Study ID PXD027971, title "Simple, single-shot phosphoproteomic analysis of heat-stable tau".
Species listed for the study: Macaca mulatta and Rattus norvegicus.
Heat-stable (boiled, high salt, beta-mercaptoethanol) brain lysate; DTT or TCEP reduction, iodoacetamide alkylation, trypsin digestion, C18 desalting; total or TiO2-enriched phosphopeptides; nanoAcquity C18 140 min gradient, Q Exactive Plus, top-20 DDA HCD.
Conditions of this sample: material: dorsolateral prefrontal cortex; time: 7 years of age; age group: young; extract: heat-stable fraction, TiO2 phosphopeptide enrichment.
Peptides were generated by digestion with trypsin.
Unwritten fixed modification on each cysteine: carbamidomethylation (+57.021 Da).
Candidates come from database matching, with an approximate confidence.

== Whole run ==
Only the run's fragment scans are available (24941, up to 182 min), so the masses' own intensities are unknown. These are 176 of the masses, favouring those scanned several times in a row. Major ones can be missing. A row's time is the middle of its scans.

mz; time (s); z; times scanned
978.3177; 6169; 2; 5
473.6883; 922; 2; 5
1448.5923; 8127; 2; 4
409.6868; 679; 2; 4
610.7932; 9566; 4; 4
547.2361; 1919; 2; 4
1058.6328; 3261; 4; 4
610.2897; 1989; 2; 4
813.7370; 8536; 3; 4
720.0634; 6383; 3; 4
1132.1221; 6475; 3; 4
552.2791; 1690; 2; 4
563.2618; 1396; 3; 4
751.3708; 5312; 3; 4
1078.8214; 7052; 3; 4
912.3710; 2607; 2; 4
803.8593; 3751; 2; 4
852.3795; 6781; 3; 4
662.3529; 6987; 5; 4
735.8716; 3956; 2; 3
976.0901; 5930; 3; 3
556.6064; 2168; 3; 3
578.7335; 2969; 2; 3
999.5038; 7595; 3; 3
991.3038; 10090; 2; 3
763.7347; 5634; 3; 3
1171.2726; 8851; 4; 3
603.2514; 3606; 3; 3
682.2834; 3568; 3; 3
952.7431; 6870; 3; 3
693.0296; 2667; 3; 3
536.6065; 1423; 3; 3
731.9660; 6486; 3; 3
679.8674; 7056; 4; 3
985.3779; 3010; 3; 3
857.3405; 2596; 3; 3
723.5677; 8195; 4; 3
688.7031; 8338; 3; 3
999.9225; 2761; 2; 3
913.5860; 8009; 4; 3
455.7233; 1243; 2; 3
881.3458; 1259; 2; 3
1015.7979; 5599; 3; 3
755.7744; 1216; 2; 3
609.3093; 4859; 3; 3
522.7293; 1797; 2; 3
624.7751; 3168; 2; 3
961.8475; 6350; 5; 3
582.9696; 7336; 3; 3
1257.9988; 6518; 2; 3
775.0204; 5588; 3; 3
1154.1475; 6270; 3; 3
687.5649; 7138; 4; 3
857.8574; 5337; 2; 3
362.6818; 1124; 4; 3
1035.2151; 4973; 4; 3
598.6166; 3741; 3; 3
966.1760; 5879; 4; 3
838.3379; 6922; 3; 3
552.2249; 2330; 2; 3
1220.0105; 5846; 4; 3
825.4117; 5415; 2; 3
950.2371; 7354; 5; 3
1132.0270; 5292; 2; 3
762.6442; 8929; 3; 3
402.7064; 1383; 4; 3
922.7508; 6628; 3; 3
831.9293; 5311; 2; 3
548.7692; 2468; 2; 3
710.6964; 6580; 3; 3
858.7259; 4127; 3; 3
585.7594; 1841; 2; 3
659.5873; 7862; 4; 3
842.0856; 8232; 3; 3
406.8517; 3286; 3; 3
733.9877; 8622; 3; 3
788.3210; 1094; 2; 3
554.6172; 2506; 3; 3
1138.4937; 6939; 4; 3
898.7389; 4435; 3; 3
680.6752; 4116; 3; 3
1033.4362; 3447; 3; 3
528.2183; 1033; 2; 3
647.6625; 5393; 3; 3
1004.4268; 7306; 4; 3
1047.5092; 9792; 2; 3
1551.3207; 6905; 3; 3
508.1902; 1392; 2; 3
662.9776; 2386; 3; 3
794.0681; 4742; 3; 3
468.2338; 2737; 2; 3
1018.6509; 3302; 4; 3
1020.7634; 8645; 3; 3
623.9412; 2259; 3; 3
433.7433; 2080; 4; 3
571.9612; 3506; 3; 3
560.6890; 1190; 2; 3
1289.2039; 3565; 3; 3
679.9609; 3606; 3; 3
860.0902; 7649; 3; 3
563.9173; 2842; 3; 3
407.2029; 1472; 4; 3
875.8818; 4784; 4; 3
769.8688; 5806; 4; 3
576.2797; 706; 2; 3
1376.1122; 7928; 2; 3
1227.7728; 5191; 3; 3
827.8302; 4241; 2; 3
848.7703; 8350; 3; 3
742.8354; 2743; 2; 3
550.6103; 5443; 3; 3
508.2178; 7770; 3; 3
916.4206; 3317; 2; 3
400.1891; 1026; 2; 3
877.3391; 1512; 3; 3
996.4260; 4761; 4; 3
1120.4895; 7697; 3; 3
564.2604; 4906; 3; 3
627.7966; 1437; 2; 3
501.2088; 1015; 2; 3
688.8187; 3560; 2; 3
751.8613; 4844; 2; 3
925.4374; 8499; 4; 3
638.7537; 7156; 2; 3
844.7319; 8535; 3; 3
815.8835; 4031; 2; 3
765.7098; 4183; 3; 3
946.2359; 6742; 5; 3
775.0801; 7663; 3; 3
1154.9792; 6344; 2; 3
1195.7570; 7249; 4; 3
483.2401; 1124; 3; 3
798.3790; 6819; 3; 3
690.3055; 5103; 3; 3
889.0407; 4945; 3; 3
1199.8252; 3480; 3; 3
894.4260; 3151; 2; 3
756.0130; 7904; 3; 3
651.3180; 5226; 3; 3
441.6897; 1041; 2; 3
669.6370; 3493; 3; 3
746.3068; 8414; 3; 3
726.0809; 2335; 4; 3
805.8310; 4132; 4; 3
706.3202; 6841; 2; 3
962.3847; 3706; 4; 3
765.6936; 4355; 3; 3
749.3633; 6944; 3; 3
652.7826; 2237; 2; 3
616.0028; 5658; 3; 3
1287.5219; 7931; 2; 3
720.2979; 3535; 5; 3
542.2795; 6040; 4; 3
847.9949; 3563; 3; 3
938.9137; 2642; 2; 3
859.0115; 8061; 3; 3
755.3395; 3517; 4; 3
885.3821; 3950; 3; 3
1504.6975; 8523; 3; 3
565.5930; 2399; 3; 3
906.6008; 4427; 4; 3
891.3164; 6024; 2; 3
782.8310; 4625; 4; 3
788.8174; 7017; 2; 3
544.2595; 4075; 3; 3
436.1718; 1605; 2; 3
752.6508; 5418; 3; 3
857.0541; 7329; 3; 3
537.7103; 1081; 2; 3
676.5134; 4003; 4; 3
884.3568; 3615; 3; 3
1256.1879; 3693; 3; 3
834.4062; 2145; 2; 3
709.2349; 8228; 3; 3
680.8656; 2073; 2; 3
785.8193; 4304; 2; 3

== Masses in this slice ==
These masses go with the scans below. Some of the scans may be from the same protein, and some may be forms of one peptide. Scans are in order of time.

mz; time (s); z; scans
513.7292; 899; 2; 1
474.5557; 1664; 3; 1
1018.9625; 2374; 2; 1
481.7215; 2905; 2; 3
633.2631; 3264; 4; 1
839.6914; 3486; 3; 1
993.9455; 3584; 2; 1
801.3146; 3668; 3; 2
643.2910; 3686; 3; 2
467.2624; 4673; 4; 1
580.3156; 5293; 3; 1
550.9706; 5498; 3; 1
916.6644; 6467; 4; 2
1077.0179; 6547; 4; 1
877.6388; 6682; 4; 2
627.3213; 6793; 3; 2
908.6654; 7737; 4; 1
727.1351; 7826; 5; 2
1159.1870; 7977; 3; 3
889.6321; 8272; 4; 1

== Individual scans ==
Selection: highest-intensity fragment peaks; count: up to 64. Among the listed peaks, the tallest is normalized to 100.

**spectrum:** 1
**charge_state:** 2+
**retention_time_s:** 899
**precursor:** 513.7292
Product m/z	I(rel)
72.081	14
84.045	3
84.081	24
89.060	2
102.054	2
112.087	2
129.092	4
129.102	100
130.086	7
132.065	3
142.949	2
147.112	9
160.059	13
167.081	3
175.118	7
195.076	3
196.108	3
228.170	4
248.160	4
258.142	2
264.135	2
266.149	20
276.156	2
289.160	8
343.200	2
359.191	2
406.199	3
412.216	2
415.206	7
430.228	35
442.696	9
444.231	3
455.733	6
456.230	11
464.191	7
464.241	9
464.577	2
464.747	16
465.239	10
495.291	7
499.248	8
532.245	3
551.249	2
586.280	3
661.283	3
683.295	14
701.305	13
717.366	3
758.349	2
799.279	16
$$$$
Suggested sequence: VKDSS[Phospho]PGEK
Probability: 60%
Competing matches: VKDS[Phospho]SPGEK (confidence 40%)
These differ only in where the modification sits.
Labelled peaks, assuming the first:
- 72.081: V immonium
- 84.045: E-H2O immonium
- 84.081: K-NH3 immonium
- 102.054: E immonium
- 129.102: y1-H2O+
- 130.086: y1-NH3+
- 147.112: y1+
- 228.170: b2+
- 258.142: y2-H2O+
- 276.156: y2+
- 343.200: b3+
- 412.216: b4-H2O+
- 415.206: y8-H3PO4++
- 430.228: b4+
- 464.191: y8++
- 464.747: precursor-H3PO4++
- 499.248: b5-H3PO4+
- 586.280: y6-H3PO4+
- 701.305: y7-H3PO4+
- 799.279: y7+

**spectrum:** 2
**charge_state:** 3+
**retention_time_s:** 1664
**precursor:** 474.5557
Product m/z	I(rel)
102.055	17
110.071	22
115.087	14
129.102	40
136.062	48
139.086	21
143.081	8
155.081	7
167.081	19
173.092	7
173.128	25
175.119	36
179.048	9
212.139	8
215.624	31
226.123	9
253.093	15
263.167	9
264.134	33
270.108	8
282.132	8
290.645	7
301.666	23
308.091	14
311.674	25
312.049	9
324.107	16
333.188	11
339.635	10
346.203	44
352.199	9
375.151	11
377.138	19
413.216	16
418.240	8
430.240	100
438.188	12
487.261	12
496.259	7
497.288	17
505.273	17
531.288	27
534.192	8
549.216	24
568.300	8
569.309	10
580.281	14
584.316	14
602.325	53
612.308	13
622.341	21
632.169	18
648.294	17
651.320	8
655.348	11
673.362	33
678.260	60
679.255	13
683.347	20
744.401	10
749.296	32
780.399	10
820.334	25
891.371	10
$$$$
Suggested sequence: RS[Phospho]PQEAAATPGTR
Probability: 99%
Labelled peaks:
- 102.055: E immonium
- 115.087: int(AA-CO)
- 143.081: int(AA)
- 155.081: int(PG)
- 173.092: int(AT)
- 175.119: y1+
- 215.624: y4++
- 226.123: b4-H3PO4++
- 290.645: b5-H3PO4++
- 301.666: y6++
- 324.107: b2+
- 333.188: y3+
- 339.635: b5++
- 375.151: b6++
- 413.216: y4-NH3+
- 430.240: y4+
- 531.288: y5+
- 549.216: b4+
- 580.281: b5-H3PO4+
- 584.316: y6-H2O+
- 602.325: y6+
- 651.320: b6-H3PO4+
- 655.348: y7-H2O+
- 673.362: y7+
- 678.260: b5+
- 744.401: y8+
- 749.296: b6+
- 820.334: b7+
- 891.371: b8+

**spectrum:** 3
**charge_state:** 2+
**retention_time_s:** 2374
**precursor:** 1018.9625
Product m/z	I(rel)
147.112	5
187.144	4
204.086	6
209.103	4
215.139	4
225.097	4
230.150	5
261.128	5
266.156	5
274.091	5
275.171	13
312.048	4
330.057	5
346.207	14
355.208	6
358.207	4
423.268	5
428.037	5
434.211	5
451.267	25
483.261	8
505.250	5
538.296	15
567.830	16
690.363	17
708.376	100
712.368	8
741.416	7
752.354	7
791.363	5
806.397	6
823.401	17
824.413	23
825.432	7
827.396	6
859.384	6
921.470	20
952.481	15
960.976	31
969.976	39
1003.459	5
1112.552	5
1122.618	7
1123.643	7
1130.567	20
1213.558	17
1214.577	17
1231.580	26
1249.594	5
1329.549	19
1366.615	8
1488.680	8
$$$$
Suggested sequence: TLVHSS[Phospho]SDGHIDPQHAAGK
Probability: 50%
Competing matches: TLVHSSS[Phospho]DGHIDPQHAAGK (confidence 45%)
These differ only in where the modification sits.
Labelled peaks, assuming the first:
- 147.112: y1+
- 187.144: a2+
- 209.103: int(HA)
- 215.139: b2+
- 225.097: int(HS)
- 275.171: y3+
- 346.207: y4+
- 423.268: a4+
- 434.211: int(PQHA)
- 451.267: b4+
- 483.261: y5+
- 505.250: int(PQHAA)
- 538.296: b5+
- 708.376: y7+
- 823.401: y8+
- 969.976: precursor-H3PO4++
- 1003.459: b10-H3PO4+
- 1112.552: y11-H2O+
- 1130.567: y11+
- 1329.549: b12+
- 1488.680: y15-H3PO4+

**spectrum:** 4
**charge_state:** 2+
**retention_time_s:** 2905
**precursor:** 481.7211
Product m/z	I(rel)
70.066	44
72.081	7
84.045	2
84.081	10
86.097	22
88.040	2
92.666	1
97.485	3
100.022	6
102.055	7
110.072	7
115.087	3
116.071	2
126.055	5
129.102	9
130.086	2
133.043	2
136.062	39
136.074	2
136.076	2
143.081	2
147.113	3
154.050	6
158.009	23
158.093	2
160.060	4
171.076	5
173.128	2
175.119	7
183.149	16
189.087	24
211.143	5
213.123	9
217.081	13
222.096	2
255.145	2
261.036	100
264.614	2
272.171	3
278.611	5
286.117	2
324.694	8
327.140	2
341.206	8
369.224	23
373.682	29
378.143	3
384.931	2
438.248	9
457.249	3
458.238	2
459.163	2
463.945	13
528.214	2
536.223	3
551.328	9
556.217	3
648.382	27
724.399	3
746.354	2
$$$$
Suggested sequence: SEPIS[Phospho]PPR
Probability: 99%
Labelled peaks:
- 70.066: P immonium
- 84.045: E-H2O immonium
- 86.097: L/I immonium
- 102.055: E immonium
- 158.093: y1-NH3+
- 175.119: y1+
- 189.087: a2+
- 217.081: b2+
- 255.145: y2-NH3+
- 272.171: y2+
- 324.694: y6-H3PO4++
- 369.224: y3+
- 373.682: y6++
- 378.143: int(PIS[Phospho])
- 438.248: y4-H3PO4+
- 536.223: y4+
- 551.328: y5-H3PO4+
- 648.382: y6-H3PO4+
- 746.354: y6+

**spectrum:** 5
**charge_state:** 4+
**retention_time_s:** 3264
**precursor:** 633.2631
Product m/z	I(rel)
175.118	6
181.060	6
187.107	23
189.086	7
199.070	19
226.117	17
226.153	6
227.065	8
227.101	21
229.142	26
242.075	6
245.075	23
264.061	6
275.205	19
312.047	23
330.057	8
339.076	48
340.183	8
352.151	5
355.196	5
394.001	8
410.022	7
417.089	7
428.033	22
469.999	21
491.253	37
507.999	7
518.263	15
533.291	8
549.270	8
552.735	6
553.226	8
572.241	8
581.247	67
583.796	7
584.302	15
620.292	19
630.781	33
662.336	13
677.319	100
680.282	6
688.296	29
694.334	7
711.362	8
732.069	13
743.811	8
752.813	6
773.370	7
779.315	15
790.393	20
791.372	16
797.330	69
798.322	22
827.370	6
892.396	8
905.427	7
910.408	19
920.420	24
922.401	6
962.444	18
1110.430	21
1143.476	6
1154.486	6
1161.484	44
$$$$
Suggested sequence: ESEDKPEIEDVGS[Phospho]DEEEEEKK
Probability: 99%
Labelled peaks:
- 189.086: a2+
- 199.070: b2-H2O+
- 275.205: y2+
- 340.183: int(PEI)
- 355.196: int(KPE)
- 533.291: y4+
- 552.735: y9-H3PO4++
- 581.247: y10-H3PO4++
- 630.781: y11-H3PO4++
- 662.336: y5+
- 688.296: y12-H3PO4++
- 752.813: y13-H3PO4++
- 773.370: y6-H2O+
- 791.372: y6+
- 797.330: b7-H2O+
- 798.322: b7-NH3+
- 910.408: b8-H2O+
- 920.420: y7+
- 922.401: y16-H3PO4++
- 1143.476: b20-H3PO4++
- 1154.486: b10-H2O+
- 1161.484: y10-H3PO4+

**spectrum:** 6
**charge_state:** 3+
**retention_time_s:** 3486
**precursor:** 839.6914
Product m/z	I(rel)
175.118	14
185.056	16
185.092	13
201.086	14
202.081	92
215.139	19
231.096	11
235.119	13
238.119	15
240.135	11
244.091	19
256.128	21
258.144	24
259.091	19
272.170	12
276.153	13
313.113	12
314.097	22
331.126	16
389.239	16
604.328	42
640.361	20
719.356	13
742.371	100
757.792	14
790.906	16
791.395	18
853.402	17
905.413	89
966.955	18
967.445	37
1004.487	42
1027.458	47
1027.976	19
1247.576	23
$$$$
Suggested sequence: SNESS[Phospho]PNHSLHNEVADDSQLEK
Probability: 75%
Competing matches: SNES[Phospho]SPNHSLHNEVADDSQLEK (confidence 10%)
These differ only in where the modification sits.
Labelled peaks, assuming the first:
- 185.056: b2-NH3+
- 202.081: b2+
- 244.091: int(NE)
- 258.144: y2-H2O+
- 276.153: y2+
- 313.113: b3-H2O+
- 314.097: b3-NH3+
- 331.126: b3+
- 389.239: y3+
- 604.328: y5+
- 719.356: y6+
- 905.413: y8+
- 966.955: y17++
- 1004.487: y9+
- 1247.576: y11+

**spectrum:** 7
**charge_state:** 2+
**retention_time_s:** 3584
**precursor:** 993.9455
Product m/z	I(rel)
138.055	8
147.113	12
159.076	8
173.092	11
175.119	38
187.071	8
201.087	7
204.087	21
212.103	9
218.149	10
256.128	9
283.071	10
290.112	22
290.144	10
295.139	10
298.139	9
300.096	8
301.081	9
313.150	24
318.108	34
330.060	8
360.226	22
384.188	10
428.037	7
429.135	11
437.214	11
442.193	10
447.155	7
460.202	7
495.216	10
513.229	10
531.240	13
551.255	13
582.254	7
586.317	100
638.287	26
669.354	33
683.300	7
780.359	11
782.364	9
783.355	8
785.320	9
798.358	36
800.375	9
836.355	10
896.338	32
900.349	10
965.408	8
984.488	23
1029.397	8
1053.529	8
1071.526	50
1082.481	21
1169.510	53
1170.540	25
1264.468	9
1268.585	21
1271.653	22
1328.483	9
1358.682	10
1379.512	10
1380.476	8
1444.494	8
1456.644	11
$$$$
Suggested sequence: ASATAESTVSSVET[Phospho]PEAAAK
Probability: 98%
Labelled peaks:
- 147.113: y1+
- 159.076: b2+
- 173.092: int(AT)
- 201.087: int(AE)
- 212.103: b3-H2O+
- 218.149: y2+
- 298.139: int(PEA)
- 313.150: b4-H2O+
- 360.226: y4+
- 384.188: b5-H2O+
- 513.229: b6-H2O+
- 531.240: b6+
- 586.317: y6+
- 669.354: y7-H3PO4+
- 800.375: b9-H2O+
- 984.488: y10-H3PO4+
- 1071.526: y11-H3PO4+
- 1082.481: y10+
- 1169.510: y11+
- 1268.585: y12+
- 1271.653: y13-H3PO4+
- 1358.682: y14-H3PO4+
- 1456.644: y14+

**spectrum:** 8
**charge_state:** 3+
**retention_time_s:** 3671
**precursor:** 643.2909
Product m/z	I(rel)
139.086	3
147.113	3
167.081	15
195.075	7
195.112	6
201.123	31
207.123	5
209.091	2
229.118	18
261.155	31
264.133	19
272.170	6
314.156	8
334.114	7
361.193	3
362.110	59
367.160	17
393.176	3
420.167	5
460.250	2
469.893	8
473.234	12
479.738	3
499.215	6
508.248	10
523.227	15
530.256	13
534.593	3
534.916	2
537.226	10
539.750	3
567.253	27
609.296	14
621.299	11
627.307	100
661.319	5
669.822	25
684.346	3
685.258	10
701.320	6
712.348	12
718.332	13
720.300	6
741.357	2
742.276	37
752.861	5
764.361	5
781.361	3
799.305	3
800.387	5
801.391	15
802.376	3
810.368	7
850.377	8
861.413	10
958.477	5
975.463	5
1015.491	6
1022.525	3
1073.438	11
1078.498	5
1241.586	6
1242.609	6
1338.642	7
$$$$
Suggested sequence: VEPPS[Phospho]PPEGPPHPGPDGGK
Probability: 99%
Labelled peaks:
- 147.113: y1+
- 195.112: int(PP)
- 201.123: a2+
- 229.118: b2+
- 261.155: y3+
- 314.156: y7++
- 362.110: int(PPS[Phospho])
- 367.160: int(PGPD)
- 473.234: y5+
- 479.738: y10++
- 508.248: y11++
- 530.256: y6+
- 567.253: y17+++
- 609.296: y7-H2O+
- 621.299: y13++
- 627.307: y7+
- 661.319: y14-NH3++
- 669.822: y14++
- 685.258: int(PPS[Phospho]PPE)
- 752.861: y16-H3PO4++
- 764.361: y8+
- 801.391: y17-H3PO4++
- 850.377: y17++
- 861.413: y9+
- 958.477: y10+
- 1015.491: y11+
- 1241.586: y13+
- 1338.642: y14+

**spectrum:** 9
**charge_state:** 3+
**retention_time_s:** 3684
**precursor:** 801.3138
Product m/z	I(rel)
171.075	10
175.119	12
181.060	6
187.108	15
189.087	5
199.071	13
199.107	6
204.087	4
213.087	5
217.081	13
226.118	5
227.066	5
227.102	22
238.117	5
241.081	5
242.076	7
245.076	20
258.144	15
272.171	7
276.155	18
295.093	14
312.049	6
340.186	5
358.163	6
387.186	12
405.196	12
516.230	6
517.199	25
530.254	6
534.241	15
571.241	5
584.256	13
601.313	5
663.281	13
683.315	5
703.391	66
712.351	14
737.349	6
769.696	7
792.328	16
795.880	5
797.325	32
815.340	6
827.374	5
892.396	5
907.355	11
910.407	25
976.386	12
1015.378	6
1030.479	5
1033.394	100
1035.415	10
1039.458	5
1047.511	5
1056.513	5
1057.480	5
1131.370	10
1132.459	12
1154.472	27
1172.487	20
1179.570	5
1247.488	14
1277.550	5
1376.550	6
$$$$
Against scan 5, this peptide measures about 128.10 Da lighter. Moved by the same mass: that scan's y4+ to 405.196 (y3+ here), y5+ to 534.241 (y4+ here), y6+ to 663.281 (y5+ here), y7+ to 792.328 (y6+ here).
Suggested sequence: ESEDKPEIEDVGS[Phospho]DEEEEEK
Probability: 99%
Labelled peaks:
- 189.087: a2+
- 199.071: b2-H2O+
- 199.107: int(PE-CO)
- 217.081: b2+
- 227.066: int(ED-H2O)
- 227.102: int(PE)
- 245.076: int(ED)
- 258.144: y2-H2O+
- 276.155: y2+
- 340.186: int(PEI)
- 358.163: int(IED)
- 387.186: y3-H2O+
- 405.196: y3+
- 516.230: y4-H2O+
- 517.199: y9-H3PO4++
- 534.241: y4+
- 571.241: b5-H2O+
- 584.256: int(PEIED)
- 663.281: y5+
- 792.328: y6+
- 797.325: b7-H2O+
- 815.340: b7+
- 907.355: y7+
- 910.407: b8-H2O+
- 1033.394: y9-H3PO4+
- 1039.458: b9-H2O+
- 1057.480: b9+
- 1131.370: y9+
- 1132.459: y10-H3PO4+
- 1154.472: b10-H2O+
- 1172.487: b10+
- 1247.488: y11-H3PO4+

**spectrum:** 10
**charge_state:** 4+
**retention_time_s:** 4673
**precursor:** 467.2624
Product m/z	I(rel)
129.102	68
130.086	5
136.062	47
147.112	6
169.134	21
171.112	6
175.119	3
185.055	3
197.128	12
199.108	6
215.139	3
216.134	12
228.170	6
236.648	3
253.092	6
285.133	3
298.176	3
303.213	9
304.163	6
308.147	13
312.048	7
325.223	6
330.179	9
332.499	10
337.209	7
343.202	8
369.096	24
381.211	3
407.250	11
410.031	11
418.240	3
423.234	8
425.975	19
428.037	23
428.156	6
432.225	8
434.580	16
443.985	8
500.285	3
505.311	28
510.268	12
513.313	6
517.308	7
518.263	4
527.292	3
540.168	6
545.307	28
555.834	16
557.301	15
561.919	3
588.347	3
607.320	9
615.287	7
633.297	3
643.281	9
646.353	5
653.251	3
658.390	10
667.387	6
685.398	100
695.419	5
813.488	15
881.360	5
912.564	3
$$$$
Suggested sequence: SKS[Phospho]FLITPVKPAVDRK
Probability: 95%
Labelled peaks:
- 129.102: y1-H2O+
- 130.086: y1-NH3+
- 147.112: y1+
- 169.134: int(PV-CO)
- 171.112: int(AV)
- 197.128: int(PV)
- 199.108: b2-NH3+
- 215.139: int(IT)
- 216.134: b2+
- 228.170: int(VK)
- 298.176: int(TPV)
- 303.213: y2+
- 325.223: int(PVK)
- 337.209: y9+++
- 343.202: y6++
- 407.250: y7++
- 418.240: y3+
- 428.156: int(S[Phospho]FL)
- 432.225: b4-H3PO4+
- 500.285: y4-NH3+
- 505.311: y9++
- 517.308: y4+
- 518.263: b9-H2O++
- 545.307: b5-H3PO4+
- 555.834: y10++
- 588.347: y5+
- 615.287: a5+
- 643.281: b5+
- 658.390: b6-H3PO4+
- 667.387: y6-H2O+
- 685.398: y6+
- 813.488: y7+
- 912.564: y8+

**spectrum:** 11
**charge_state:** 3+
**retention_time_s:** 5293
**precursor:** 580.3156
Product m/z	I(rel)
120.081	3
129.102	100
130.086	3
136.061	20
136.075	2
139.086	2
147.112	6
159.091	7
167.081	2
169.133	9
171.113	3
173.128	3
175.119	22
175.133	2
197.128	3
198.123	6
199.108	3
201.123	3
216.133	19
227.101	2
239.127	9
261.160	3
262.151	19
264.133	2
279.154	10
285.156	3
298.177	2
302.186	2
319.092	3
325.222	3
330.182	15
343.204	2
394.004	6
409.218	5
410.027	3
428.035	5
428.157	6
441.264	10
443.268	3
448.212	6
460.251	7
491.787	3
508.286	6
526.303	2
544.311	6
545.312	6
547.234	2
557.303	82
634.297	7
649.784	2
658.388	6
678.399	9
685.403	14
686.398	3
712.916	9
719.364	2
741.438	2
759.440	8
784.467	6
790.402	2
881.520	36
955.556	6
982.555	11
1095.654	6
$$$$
Suggested sequence: SKS[Phospho]FLITPVKPAVDR as its M+1 isotope
Probability: 98%
Labelled peaks:
- 120.081: F immonium
- 169.133: int(PV-CO)
- 171.113: int(AV)
- 175.119: y1+
- 197.128: int(PV)
- 198.123: b2-H2O+
- 199.108: b2-NH3+
- 216.133: b2+
- 261.160: int(FL)
- 279.154: y5++
- 285.156: b3-H3PO4+
- 298.177: int(TPV)
- 325.222: int(PVK)
- 343.204: y6++
- 428.157: int(S[Phospho]FL)
- 441.264: y8++
- 460.251: y4+
- 491.787: y9++
- 545.312: b5-H3PO4+
- 557.303: y5+
- 658.388: b6-H3PO4+
- 678.399: y12++
- 685.403: y6+
- 712.916: y13-H3PO4++
- 759.440: b7-H3PO4+
- 784.467: y7+
- 881.520: y8+
- 955.556: b9-H3PO4+
- 982.555: y9+
- 1095.654: y10+

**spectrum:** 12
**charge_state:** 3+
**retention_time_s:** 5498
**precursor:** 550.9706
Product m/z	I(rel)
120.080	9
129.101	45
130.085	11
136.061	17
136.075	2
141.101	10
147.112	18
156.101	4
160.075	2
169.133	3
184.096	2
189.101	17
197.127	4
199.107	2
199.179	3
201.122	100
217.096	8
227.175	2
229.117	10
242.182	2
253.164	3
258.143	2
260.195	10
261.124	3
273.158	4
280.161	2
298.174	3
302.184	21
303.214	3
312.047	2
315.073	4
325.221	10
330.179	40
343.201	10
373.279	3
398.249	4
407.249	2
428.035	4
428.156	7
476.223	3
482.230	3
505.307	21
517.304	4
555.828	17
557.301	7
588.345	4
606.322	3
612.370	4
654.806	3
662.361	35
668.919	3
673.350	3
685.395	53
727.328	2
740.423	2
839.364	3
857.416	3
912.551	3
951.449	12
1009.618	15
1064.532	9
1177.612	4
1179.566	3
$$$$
Against scan 10, the neutral mass is about 215.13 Da lighter. The peaks in common include that scan's y4+, y5+, y6+, y6++, y7++, y8+, y9++ and y10++. Shifted by that mass: scan 10's b5+ to 428.156 (b3+ here).
Suggested sequence: S[Phospho]FLITPVKPAVDRK
Probability: 99%
Labelled peaks:
- 120.080: F immonium
- 129.101: y1-H2O+
- 130.085: y1-NH3+
- 147.112: y1+
- 217.096: b2-H3PO4+
- 298.174: int(TPV)
- 303.214: y2+
- 315.073: b2+
- 325.221: int(PVK)
- 330.179: b3-H3PO4+
- 343.201: y6++
- 398.249: y7-H2O++
- 407.249: y7++
- 428.156: b3+
- 505.307: y9++
- 517.304: y4+
- 555.828: y10++
- 588.345: y5+
- 612.370: y11++
- 668.919: y12++
- 685.395: y6+
- 740.423: b7-H3PO4+
- 912.551: y8+
- 1009.618: y9+

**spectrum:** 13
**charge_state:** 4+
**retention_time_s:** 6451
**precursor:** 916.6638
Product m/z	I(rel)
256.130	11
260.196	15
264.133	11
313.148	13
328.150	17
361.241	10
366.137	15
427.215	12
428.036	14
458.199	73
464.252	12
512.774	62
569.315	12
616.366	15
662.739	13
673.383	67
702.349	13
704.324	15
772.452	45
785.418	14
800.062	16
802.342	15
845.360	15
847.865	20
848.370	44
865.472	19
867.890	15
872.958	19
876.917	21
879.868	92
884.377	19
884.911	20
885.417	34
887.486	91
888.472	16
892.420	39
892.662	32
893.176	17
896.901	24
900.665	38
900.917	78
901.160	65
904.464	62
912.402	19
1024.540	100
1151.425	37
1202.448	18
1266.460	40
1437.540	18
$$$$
Suggested sequence: RGEDAGM[Oxidation]SSEDDGLPRS[Phospho]PPEM[Oxidation]SLLHDVGPGTTIK
Probability: 90%
Labelled peaks:
- 256.130: int(PGT)
- 260.196: y2+
- 313.148: int(GPGT)
- 361.241: y3+
- 458.199: b4+
- 512.774: y10++
- 569.315: y11++
- 616.366: y6+
- 673.383: y7+
- 772.452: y8+
- 800.062: y22+++
- 845.360: b16++
- 879.868: b17-H3PO4++
- 887.486: y9+
- 900.665: precursor-CH4SO++++
- 900.917: precursor-CH4SO++++ 13C
- 901.160: precursor-CH4SO++++ 13C2
- 904.464: y17++
- 912.402: precursor-NH3++++
- 1024.540: y10+
- 1151.425: b11+
- 1202.448: b12-CH4SO+
- 1266.460: b12+

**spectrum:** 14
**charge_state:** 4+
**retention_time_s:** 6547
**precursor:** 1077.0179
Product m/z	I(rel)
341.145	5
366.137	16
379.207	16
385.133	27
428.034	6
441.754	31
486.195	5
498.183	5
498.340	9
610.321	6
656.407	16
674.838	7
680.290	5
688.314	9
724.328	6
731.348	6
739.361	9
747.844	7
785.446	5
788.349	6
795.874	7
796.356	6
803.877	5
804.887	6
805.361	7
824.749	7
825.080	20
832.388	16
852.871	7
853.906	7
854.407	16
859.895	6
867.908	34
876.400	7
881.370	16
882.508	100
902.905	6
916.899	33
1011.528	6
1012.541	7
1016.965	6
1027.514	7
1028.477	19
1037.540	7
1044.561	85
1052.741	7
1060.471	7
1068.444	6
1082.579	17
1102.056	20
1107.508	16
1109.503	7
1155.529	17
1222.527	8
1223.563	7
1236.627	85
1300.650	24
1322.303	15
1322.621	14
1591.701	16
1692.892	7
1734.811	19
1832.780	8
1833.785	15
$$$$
Suggested sequence: LQHCSALRAS[Phospho]LEEEGAPGDDPSGRPATPELAEPESAPILR as its M+1 isotope
Probability: 50%
Competing matches: LQHCS[Phospho]ALRASLEEEGAPGDDPSGRPATPELAEPESAPILR as its M+1 isotope (confidence 40%)
These differ only in where the modification sits.
Labelled peaks, assuming the first:
- 341.145: int(APGD)
- 379.207: b3+
- 385.133: int(PGDD)
- 441.754: y8++
- 498.340: y4+
- 610.321: b11-H3PO4++
- 656.407: y6+
- 674.838: b12-H3PO4++
- 680.290: b6-NH3+
- 739.361: b13-H3PO4++
- 785.446: y7+
- 788.349: b13++
- 803.877: b14-H3PO4++
- 824.749: y24+++
- 825.080: y24+++ 13C
- 832.388: b15-H3PO4++
- 852.871: b14++
- 867.908: b16-H3PO4++
- 881.370: b15++
- 882.508: y8+
- 916.899: b16++
- 1011.528: y9+
- 1037.540: b9+
- 1044.561: y20++
- 1082.579: y10+
- 1102.056: y21++
- 1236.627: y24++
- 1300.650: y26++
- 1734.811: b16-H3PO4+
- 1832.780: b16+
- 1833.785: b16+ 13C

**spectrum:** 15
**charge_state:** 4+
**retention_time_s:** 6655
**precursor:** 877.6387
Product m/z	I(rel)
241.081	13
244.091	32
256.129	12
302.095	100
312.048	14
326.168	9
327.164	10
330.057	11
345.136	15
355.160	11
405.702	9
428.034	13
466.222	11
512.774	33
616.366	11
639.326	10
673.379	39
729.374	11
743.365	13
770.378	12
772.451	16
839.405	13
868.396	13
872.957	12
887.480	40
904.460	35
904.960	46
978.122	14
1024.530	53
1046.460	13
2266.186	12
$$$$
Against scan 13, this peptide measures about 156.10 Da lighter. Recurring here: scan 13's y6+, y7+, y8+, y9+, y10+, y10++ and y17++. Shifted by that mass: scan 13's b4+ to 302.095 (b3+ here).
Suggested sequence: GEDAGM[Oxidation]SSEDDGLPRS[Phospho]PPEM[Oxidation]SLLHDVGPGTTIK
Probability: 60%
Competing matches: GEDAGM[Oxidation]S[Phospho]SEDDGLPRSPPEM[Oxidation]SLLHDVGPGTTIK (confidence 10%); GEDAGM[Oxidation]SS[Phospho]EDDGLPRSPPEM[Oxidation]SLLHDVGPGTTIK (confidence 10%)
These differ only in where the modification sits.
Labelled peaks, assuming the first:
- 244.091: int(DAG)
- 256.129: int(PGT)
- 302.095: b3+
- 512.774: y10++
- 616.366: y6+
- 673.379: y7+
- 743.365: y20+++
- 772.451: y8+
- 887.480: y9+
- 904.460: y17++
- 904.960: y17++ 13C
- 1024.530: y10+

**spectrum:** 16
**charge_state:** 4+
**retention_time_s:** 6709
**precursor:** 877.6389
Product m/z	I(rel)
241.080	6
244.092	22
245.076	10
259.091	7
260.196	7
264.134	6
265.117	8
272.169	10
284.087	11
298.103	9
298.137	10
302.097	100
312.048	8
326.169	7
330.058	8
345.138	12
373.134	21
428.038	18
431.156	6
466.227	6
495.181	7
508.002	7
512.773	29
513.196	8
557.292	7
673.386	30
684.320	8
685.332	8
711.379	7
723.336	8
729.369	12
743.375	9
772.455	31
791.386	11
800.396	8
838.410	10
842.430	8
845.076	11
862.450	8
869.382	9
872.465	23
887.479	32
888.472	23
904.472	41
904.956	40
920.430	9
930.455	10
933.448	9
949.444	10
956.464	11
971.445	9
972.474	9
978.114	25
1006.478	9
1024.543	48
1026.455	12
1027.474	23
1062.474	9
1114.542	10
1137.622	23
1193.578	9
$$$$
Relative to scan 13, this peptide measures about 156.10 Da lighter. The peaks in common include that scan's y2+, y7+, y8+, y9+, y10+, y10++ and y17++. Moved by the same mass: that scan's b4+ to 302.097 (b3+ here).
Suggested sequence: GEDAGM[Oxidation]SSEDDGLPRS[Phospho]PPEM[Oxidation]SLLHDVGPGTTIK
Probability: 70%
Competing matches: GEDAGM[Oxidation]SSEDDGLPRSPPEM[Oxidation]S[Phospho]LLHDVGPGTTIK (confidence 5%); GEDAGM[Oxidation]S[Phospho]SEDDGLPRSPPEM[Oxidation]SLLHDVGPGTTIK (confidence 5%); GEDAGM[Oxidation]SS[Phospho]EDDGLPRSPPEM[Oxidation]SLLHDVGPGTTIK (confidence 5%)
These differ only in where the modification sits.
Labelled peaks, assuming the first:
- 244.092: int(DAG)
- 245.076: int(ED)
- 260.196: y2+
- 284.087: b3-H2O+
- 302.097: b3+
- 345.138: a4+
- 373.134: b4+
- 512.773: y10++
- 513.196: b6-CH4SO+
- 673.386: y7+
- 772.455: y8+
- 838.410: y23+++
- 872.465: y17-CH4SO++
- 887.479: y9+
- 904.472: y17++
- 1024.543: y10+
- 1114.542: y20++
- 1137.622: y11+

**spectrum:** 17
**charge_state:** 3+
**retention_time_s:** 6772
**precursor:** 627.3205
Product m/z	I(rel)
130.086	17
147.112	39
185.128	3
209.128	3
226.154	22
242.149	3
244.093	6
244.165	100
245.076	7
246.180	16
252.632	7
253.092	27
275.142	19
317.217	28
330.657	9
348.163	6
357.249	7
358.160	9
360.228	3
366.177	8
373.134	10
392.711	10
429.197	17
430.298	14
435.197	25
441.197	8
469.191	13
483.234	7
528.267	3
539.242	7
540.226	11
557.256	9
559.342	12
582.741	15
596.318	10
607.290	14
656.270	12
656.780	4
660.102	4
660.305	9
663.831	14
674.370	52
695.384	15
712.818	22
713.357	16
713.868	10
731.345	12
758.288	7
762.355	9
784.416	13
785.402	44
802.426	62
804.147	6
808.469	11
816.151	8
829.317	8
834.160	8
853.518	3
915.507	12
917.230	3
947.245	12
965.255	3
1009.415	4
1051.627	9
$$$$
Suggested sequence: HDIS[Phospho]PQAPTHFLVIPK
Probability: 99%
Labelled peaks:
- 130.086: y1-NH3+
- 147.112: y1+
- 226.154: y2-H2O+
- 244.165: y2+
- 253.092: b2+
- 330.657: b6-H3PO4++
- 348.163: b3-H2O+
- 357.249: y3+
- 360.228: int(FLV)
- 366.177: b3+
- 435.197: b4-H3PO4+
- 483.234: int(PTHF)
- 582.741: b10++
- 596.318: int(PTHFL)
- 607.290: b11-H3PO4++
- 656.270: b11++
- 660.305: b6-H3PO4+
- 663.831: b12-H3PO4++
- 695.384: int(PTHFLV)
- 712.818: b12++
- 713.357: b13-H3PO4++
- 731.345: b7-H3PO4+
- 758.288: b6+
- 762.355: b13++
- 829.317: b7+
- 853.518: y7+
- 1009.415: b9-H2O+
- 1051.627: y9+

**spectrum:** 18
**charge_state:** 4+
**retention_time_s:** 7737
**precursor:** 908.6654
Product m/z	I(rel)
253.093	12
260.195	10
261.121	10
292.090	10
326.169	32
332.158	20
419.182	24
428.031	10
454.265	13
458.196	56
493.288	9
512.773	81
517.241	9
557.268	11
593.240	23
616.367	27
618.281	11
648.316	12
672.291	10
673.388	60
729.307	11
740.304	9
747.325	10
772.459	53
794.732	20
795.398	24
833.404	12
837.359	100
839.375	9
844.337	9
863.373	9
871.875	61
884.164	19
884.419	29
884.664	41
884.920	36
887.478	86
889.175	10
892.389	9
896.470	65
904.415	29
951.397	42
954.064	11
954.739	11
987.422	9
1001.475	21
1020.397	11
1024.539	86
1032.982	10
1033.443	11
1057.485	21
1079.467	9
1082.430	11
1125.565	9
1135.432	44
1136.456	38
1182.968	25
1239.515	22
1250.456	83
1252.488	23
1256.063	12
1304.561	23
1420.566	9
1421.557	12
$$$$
Against scan 13, the neutral mass is about 31.99 Da lighter. The peaks in common include scan 13's b4+, y2+, y6+, y7+, y8+, y9+, y10+ and y10++.
Suggested sequence: RGEDAGMSSEDDGLPRS[Phospho]PPEMSLLHDVGPGTTIK
Probability: 90%
Labelled peaks:
- 253.093: int(HD)
- 260.195: y2+
- 458.196: b4+
- 512.773: y10++
- 616.367: y6+
- 673.388: y7+
- 772.459: y8+
- 794.732: y22+++
- 837.359: b16++
- 871.875: b17-H3PO4++
- 884.164: precursor-H3PO4++++
- 884.419: precursor-H3PO4++++ 13C
- 884.664: precursor-H3PO4++++ 13C2
- 884.920: precursor-H3PO4++++ 13C3
- 887.478: y9+
- 896.470: y17++
- 904.415: precursor-NH3++++
- 954.064: b26+++
- 1020.397: b10+
- 1024.539: y10+
- 1033.443: b20-H3PO4++
- 1082.430: b20++
- 1135.432: b11+
- 1182.968: b22-NH3++
- 1239.515: b23-NH3++
- 1250.456: b12+
- 1304.561: b24++
- 1420.566: b14+
- 1421.557: b14+ 13C

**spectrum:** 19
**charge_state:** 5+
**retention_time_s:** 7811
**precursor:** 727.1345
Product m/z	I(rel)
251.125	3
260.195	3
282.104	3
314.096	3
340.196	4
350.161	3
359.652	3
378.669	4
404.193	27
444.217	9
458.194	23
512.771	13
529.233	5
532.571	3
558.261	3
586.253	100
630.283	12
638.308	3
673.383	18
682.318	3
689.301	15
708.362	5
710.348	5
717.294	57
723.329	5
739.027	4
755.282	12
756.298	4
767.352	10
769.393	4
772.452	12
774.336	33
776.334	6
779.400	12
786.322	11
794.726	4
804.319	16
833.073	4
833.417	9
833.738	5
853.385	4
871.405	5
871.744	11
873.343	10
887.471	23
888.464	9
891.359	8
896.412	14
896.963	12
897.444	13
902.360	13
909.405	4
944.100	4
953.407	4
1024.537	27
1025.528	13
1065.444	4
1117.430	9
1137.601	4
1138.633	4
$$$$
The same neutral mass as scan 18, at another charge. Recurring here: that scan's b4+, y2+, y7+, y8+, y9+, y10+, y10++ and y22+++.
Suggested sequence: RGEDAGMSSEDDGLPRS[Phospho]PPEMSLLHDVGPGTTIK
Probability: 65%
Competing matches: RGEDAGMSSEDDGLPRSPPEMS[Phospho]LLHDVGPGTTIK (confidence 15%); RGEDAGMSS[Phospho]EDDGLPRSPPEMSLLHDVGPGTTIK (confidence 5%)
These differ only in where the modification sits.
Labelled peaks, assuming the first:
- 260.195: y2+
- 458.194: b4+
- 512.771: y10++
- 529.233: b5+
- 558.261: a6+
- 586.253: b6+
- 673.383: y7+
- 689.301: a7+
- 717.294: b7+
- 772.452: y8+
- 776.334: a8+
- 786.322: b8-H2O+
- 794.726: y22+++
- 804.319: b8+
- 833.073: y23+++
- 871.405: y24+++
- 871.744: y24+++ 13C
- 873.343: b9-H2O+
- 887.471: y9+
- 891.359: b9+
- 1024.537: y10+
- 1117.430: b11-H2O+
- 1137.601: y11+

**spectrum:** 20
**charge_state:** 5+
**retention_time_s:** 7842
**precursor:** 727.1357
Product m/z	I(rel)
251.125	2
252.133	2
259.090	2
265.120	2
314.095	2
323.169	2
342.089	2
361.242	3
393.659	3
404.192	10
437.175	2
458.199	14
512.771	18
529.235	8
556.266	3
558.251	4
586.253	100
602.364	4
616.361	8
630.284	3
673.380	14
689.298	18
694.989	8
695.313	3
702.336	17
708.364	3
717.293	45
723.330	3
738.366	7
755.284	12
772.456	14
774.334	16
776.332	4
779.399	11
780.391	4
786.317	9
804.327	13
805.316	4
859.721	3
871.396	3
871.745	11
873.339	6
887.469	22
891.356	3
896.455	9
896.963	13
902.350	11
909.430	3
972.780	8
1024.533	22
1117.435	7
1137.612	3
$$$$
The same neutral mass as scan 18, at another charge, but 2 min later. Recurring here: that scan's b4+, y6+, y7+, y8+, y9+, y10+, y10++ and y17++.
Suggested sequence: RGEDAGMSSEDDGLPRS[Phospho]PPEMSLLHDVGPGTTIK
Probability: 75%
Competing matches: RGEDAGMSS[Phospho]EDDGLPRSPPEMSLLHDVGPGTTIK (confidence 5%)
These differ only in where the modification sits.
Labelled peaks, assuming the first:
- 265.120: b5++
- 361.242: y3+
- 393.659: b8-H2O++
- 437.175: b9-H2O++
- 458.199: b4+
- 512.771: y10++
- 529.235: b5+
- 558.251: int(PEMSL)
- 586.253: b6+
- 616.361: y6+
- 673.380: y7+
- 689.298: a7+
- 717.293: b7+
- 772.456: y8+
- 776.332: a8+
- 786.317: b8-H2O+
- 804.327: b8+
- 873.339: b9-H2O+
- 887.469: y9+
- 891.356: b9+
- 896.455: y17++
- 896.963: y17++ 13C
- 1024.533: y10+
- 1137.612: y11+

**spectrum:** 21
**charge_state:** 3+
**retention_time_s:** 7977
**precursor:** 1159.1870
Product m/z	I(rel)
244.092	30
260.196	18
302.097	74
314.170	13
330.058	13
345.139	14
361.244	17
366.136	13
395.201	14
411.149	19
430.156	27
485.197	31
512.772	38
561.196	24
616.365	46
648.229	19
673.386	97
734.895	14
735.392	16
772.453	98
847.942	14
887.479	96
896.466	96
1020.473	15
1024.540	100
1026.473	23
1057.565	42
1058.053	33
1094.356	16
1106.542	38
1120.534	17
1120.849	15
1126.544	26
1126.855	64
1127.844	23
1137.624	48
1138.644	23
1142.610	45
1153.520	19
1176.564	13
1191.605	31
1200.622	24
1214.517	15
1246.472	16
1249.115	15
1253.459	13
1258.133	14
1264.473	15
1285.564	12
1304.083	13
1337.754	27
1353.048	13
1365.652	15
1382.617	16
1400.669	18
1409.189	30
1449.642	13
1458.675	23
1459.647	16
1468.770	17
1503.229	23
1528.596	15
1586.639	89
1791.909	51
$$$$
Compared with scan 18, the neutral mass is about 156.09 Da lighter. The peaks in common include scan 18's y2+, y6+, y7+, y8+, y9+, y10+, y10++ and y17++. Moved by the same mass: that scan's b4+ to 302.097 (b3+ here), b12+ to 1094.356 (b11+ here), b14+ to 1264.473 (b13+ here).
Suggested sequence: GEDAGMSSEDDGLPRS[Phospho]PPEMSLLHDVGPGTTIK
Probability: 99%
Labelled peaks:
- 244.092: int(DAG)
- 260.196: y2+
- 302.097: b3+
- 361.244: y3+
- 430.156: b5+
- 512.772: y10++
- 561.196: b6+
- 616.365: y6+
- 648.229: b7+
- 673.386: y7+
- 734.895: y14++
- 735.392: y14++ 13C
- 772.453: y8+
- 847.942: y16++
- 887.479: y9+
- 896.466: y17++
- 1024.540: y10+
- 1094.356: b11+
- 1106.542: y20++
- 1137.624: y11+
- 1142.610: y22-H3PO4++
- 1191.605: y22++
- 1249.115: y23++
- 1264.473: b13+
- 1409.189: y27-H3PO4++
- 1468.770: y14+
- 1503.229: y29-H3PO4++
- 1586.639: b16-H3PO4+
- 1791.909: y17+

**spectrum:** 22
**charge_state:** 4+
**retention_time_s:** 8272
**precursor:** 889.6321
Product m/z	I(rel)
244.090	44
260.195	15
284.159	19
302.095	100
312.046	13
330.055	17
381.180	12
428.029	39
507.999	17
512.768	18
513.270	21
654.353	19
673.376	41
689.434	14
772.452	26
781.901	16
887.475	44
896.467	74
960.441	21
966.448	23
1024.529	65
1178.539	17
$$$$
Suggested sequence: GEDAGMS[Phospho]SEDDGLPRS[Phospho]PPEMSLLHDVGPGTTIK
Probability: 20%
Competing matches: GEDAGMSS[Phospho]EDDGLPRS[Phospho]PPEMSLLHDVGPGTTIK (confidence 20%); GEDAGMSSEDDGLPRS[Phospho]PPEMS[Phospho]LLHDVGPGTTIK (confidence 10%)
These differ only in where the modification sits.
Labelled peaks, assuming the first:
- 244.090: int(DAG)
- 260.195: y2+
- 302.095: b3+
- 512.768: y10++
- 513.270: y10++ 13C
- 673.376: y7+
- 772.452: y8+
- 887.475: y9+
- 896.467: y17++
- 1024.529: y10+

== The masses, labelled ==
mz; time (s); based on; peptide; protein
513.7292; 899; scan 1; VKDSS[Phospho]PGEK (site uncertain); SRSF2IP
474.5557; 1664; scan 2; RS[Phospho]PQEAAATPGTR; CRACDL
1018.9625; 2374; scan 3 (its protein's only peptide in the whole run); TLVHSS[Phospho]SDGHIDPQHAAGK (site uncertain); TAB3 (rests on one peptide)
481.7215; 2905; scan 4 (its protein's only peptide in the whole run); SEPIS[Phospho]PPR; MEF2A (rests on one peptide)
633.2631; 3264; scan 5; ESEDKPEIEDVGS[Phospho]DEEEEEKK; HSP90AA1
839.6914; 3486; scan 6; SNESS[Phospho]PNHSLHNEVADDSQLEK (site uncertain); KIDINS220
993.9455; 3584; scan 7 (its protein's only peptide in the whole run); ASATAESTVSSVET[Phospho]PEAAAK; HINT3 (rests on one peptide)
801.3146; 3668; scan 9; ESEDKPEIEDVGS[Phospho]DEEEEEK; HSP90AA1
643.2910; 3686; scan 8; VEPPS[Phospho]PPEGPPHPGPDGGK; CRACDL
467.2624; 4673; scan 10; SKS[Phospho]FLITPVKPAVDRK; CRACDL
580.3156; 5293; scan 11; SKS[Phospho]FLITPVKPAVDR as its M+1 isotope; CRACDL
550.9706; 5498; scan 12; S[Phospho]FLITPVKPAVDRK; CRACDL
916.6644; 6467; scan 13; RGEDAGM[Oxidation]SSEDDGLPRS[Phospho]PPEM[Oxidation]SLLHDVGPGTTIK; CRACDL
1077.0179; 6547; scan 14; LQHCSALRAS[Phospho]LEEEGAPGDDPSGRPATPELAEPESAPILR as its M+1 isotope (site uncertain); CRACDL
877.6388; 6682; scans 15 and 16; GEDAGM[Oxidation]SSEDDGLPRS[Phospho]PPEM[Oxidation]SLLHDVGPGTTIK (site uncertain); CRACDL
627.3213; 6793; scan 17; HDIS[Phospho]PQAPTHFLVIPK; HINT1
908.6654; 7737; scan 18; RGEDAGMSSEDDGLPRS[Phospho]PPEMSLLHDVGPGTTIK; CRACDL
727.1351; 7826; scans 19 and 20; RGEDAGMSSEDDGLPRS[Phospho]PPEMSLLHDVGPGTTIK (uncertain); CRACDL, if the peptide is right
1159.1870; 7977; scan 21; GEDAGMSSEDDGLPRS[Phospho]PPEMSLLHDVGPGTTIK; CRACDL
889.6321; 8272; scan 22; GEDAGMS[Phospho]SEDDGLPRS[Phospho]PPEMSLLHDVGPGTTIK (only a guess); CRACDL, if the peptide is right

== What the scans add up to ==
- Scans 2, 8, 10, 11, 12, 13, 14, 15, 16, 18, 19 and 21: 8 peptides of CRACD like (CRACDL, A0A1D5Q703). These scans cover residues 175-208, 340-398, 751-763 and 972-987 of its 1055 residues. Scans 20 and 22 may belong here too.
- Scans 5 and 9: 2 peptides of Heat shock protein 90 alpha family class A member 1 (HSP90AA1, A0A5F8ARZ4). These scans cover residues 251-271 of its 733 residues.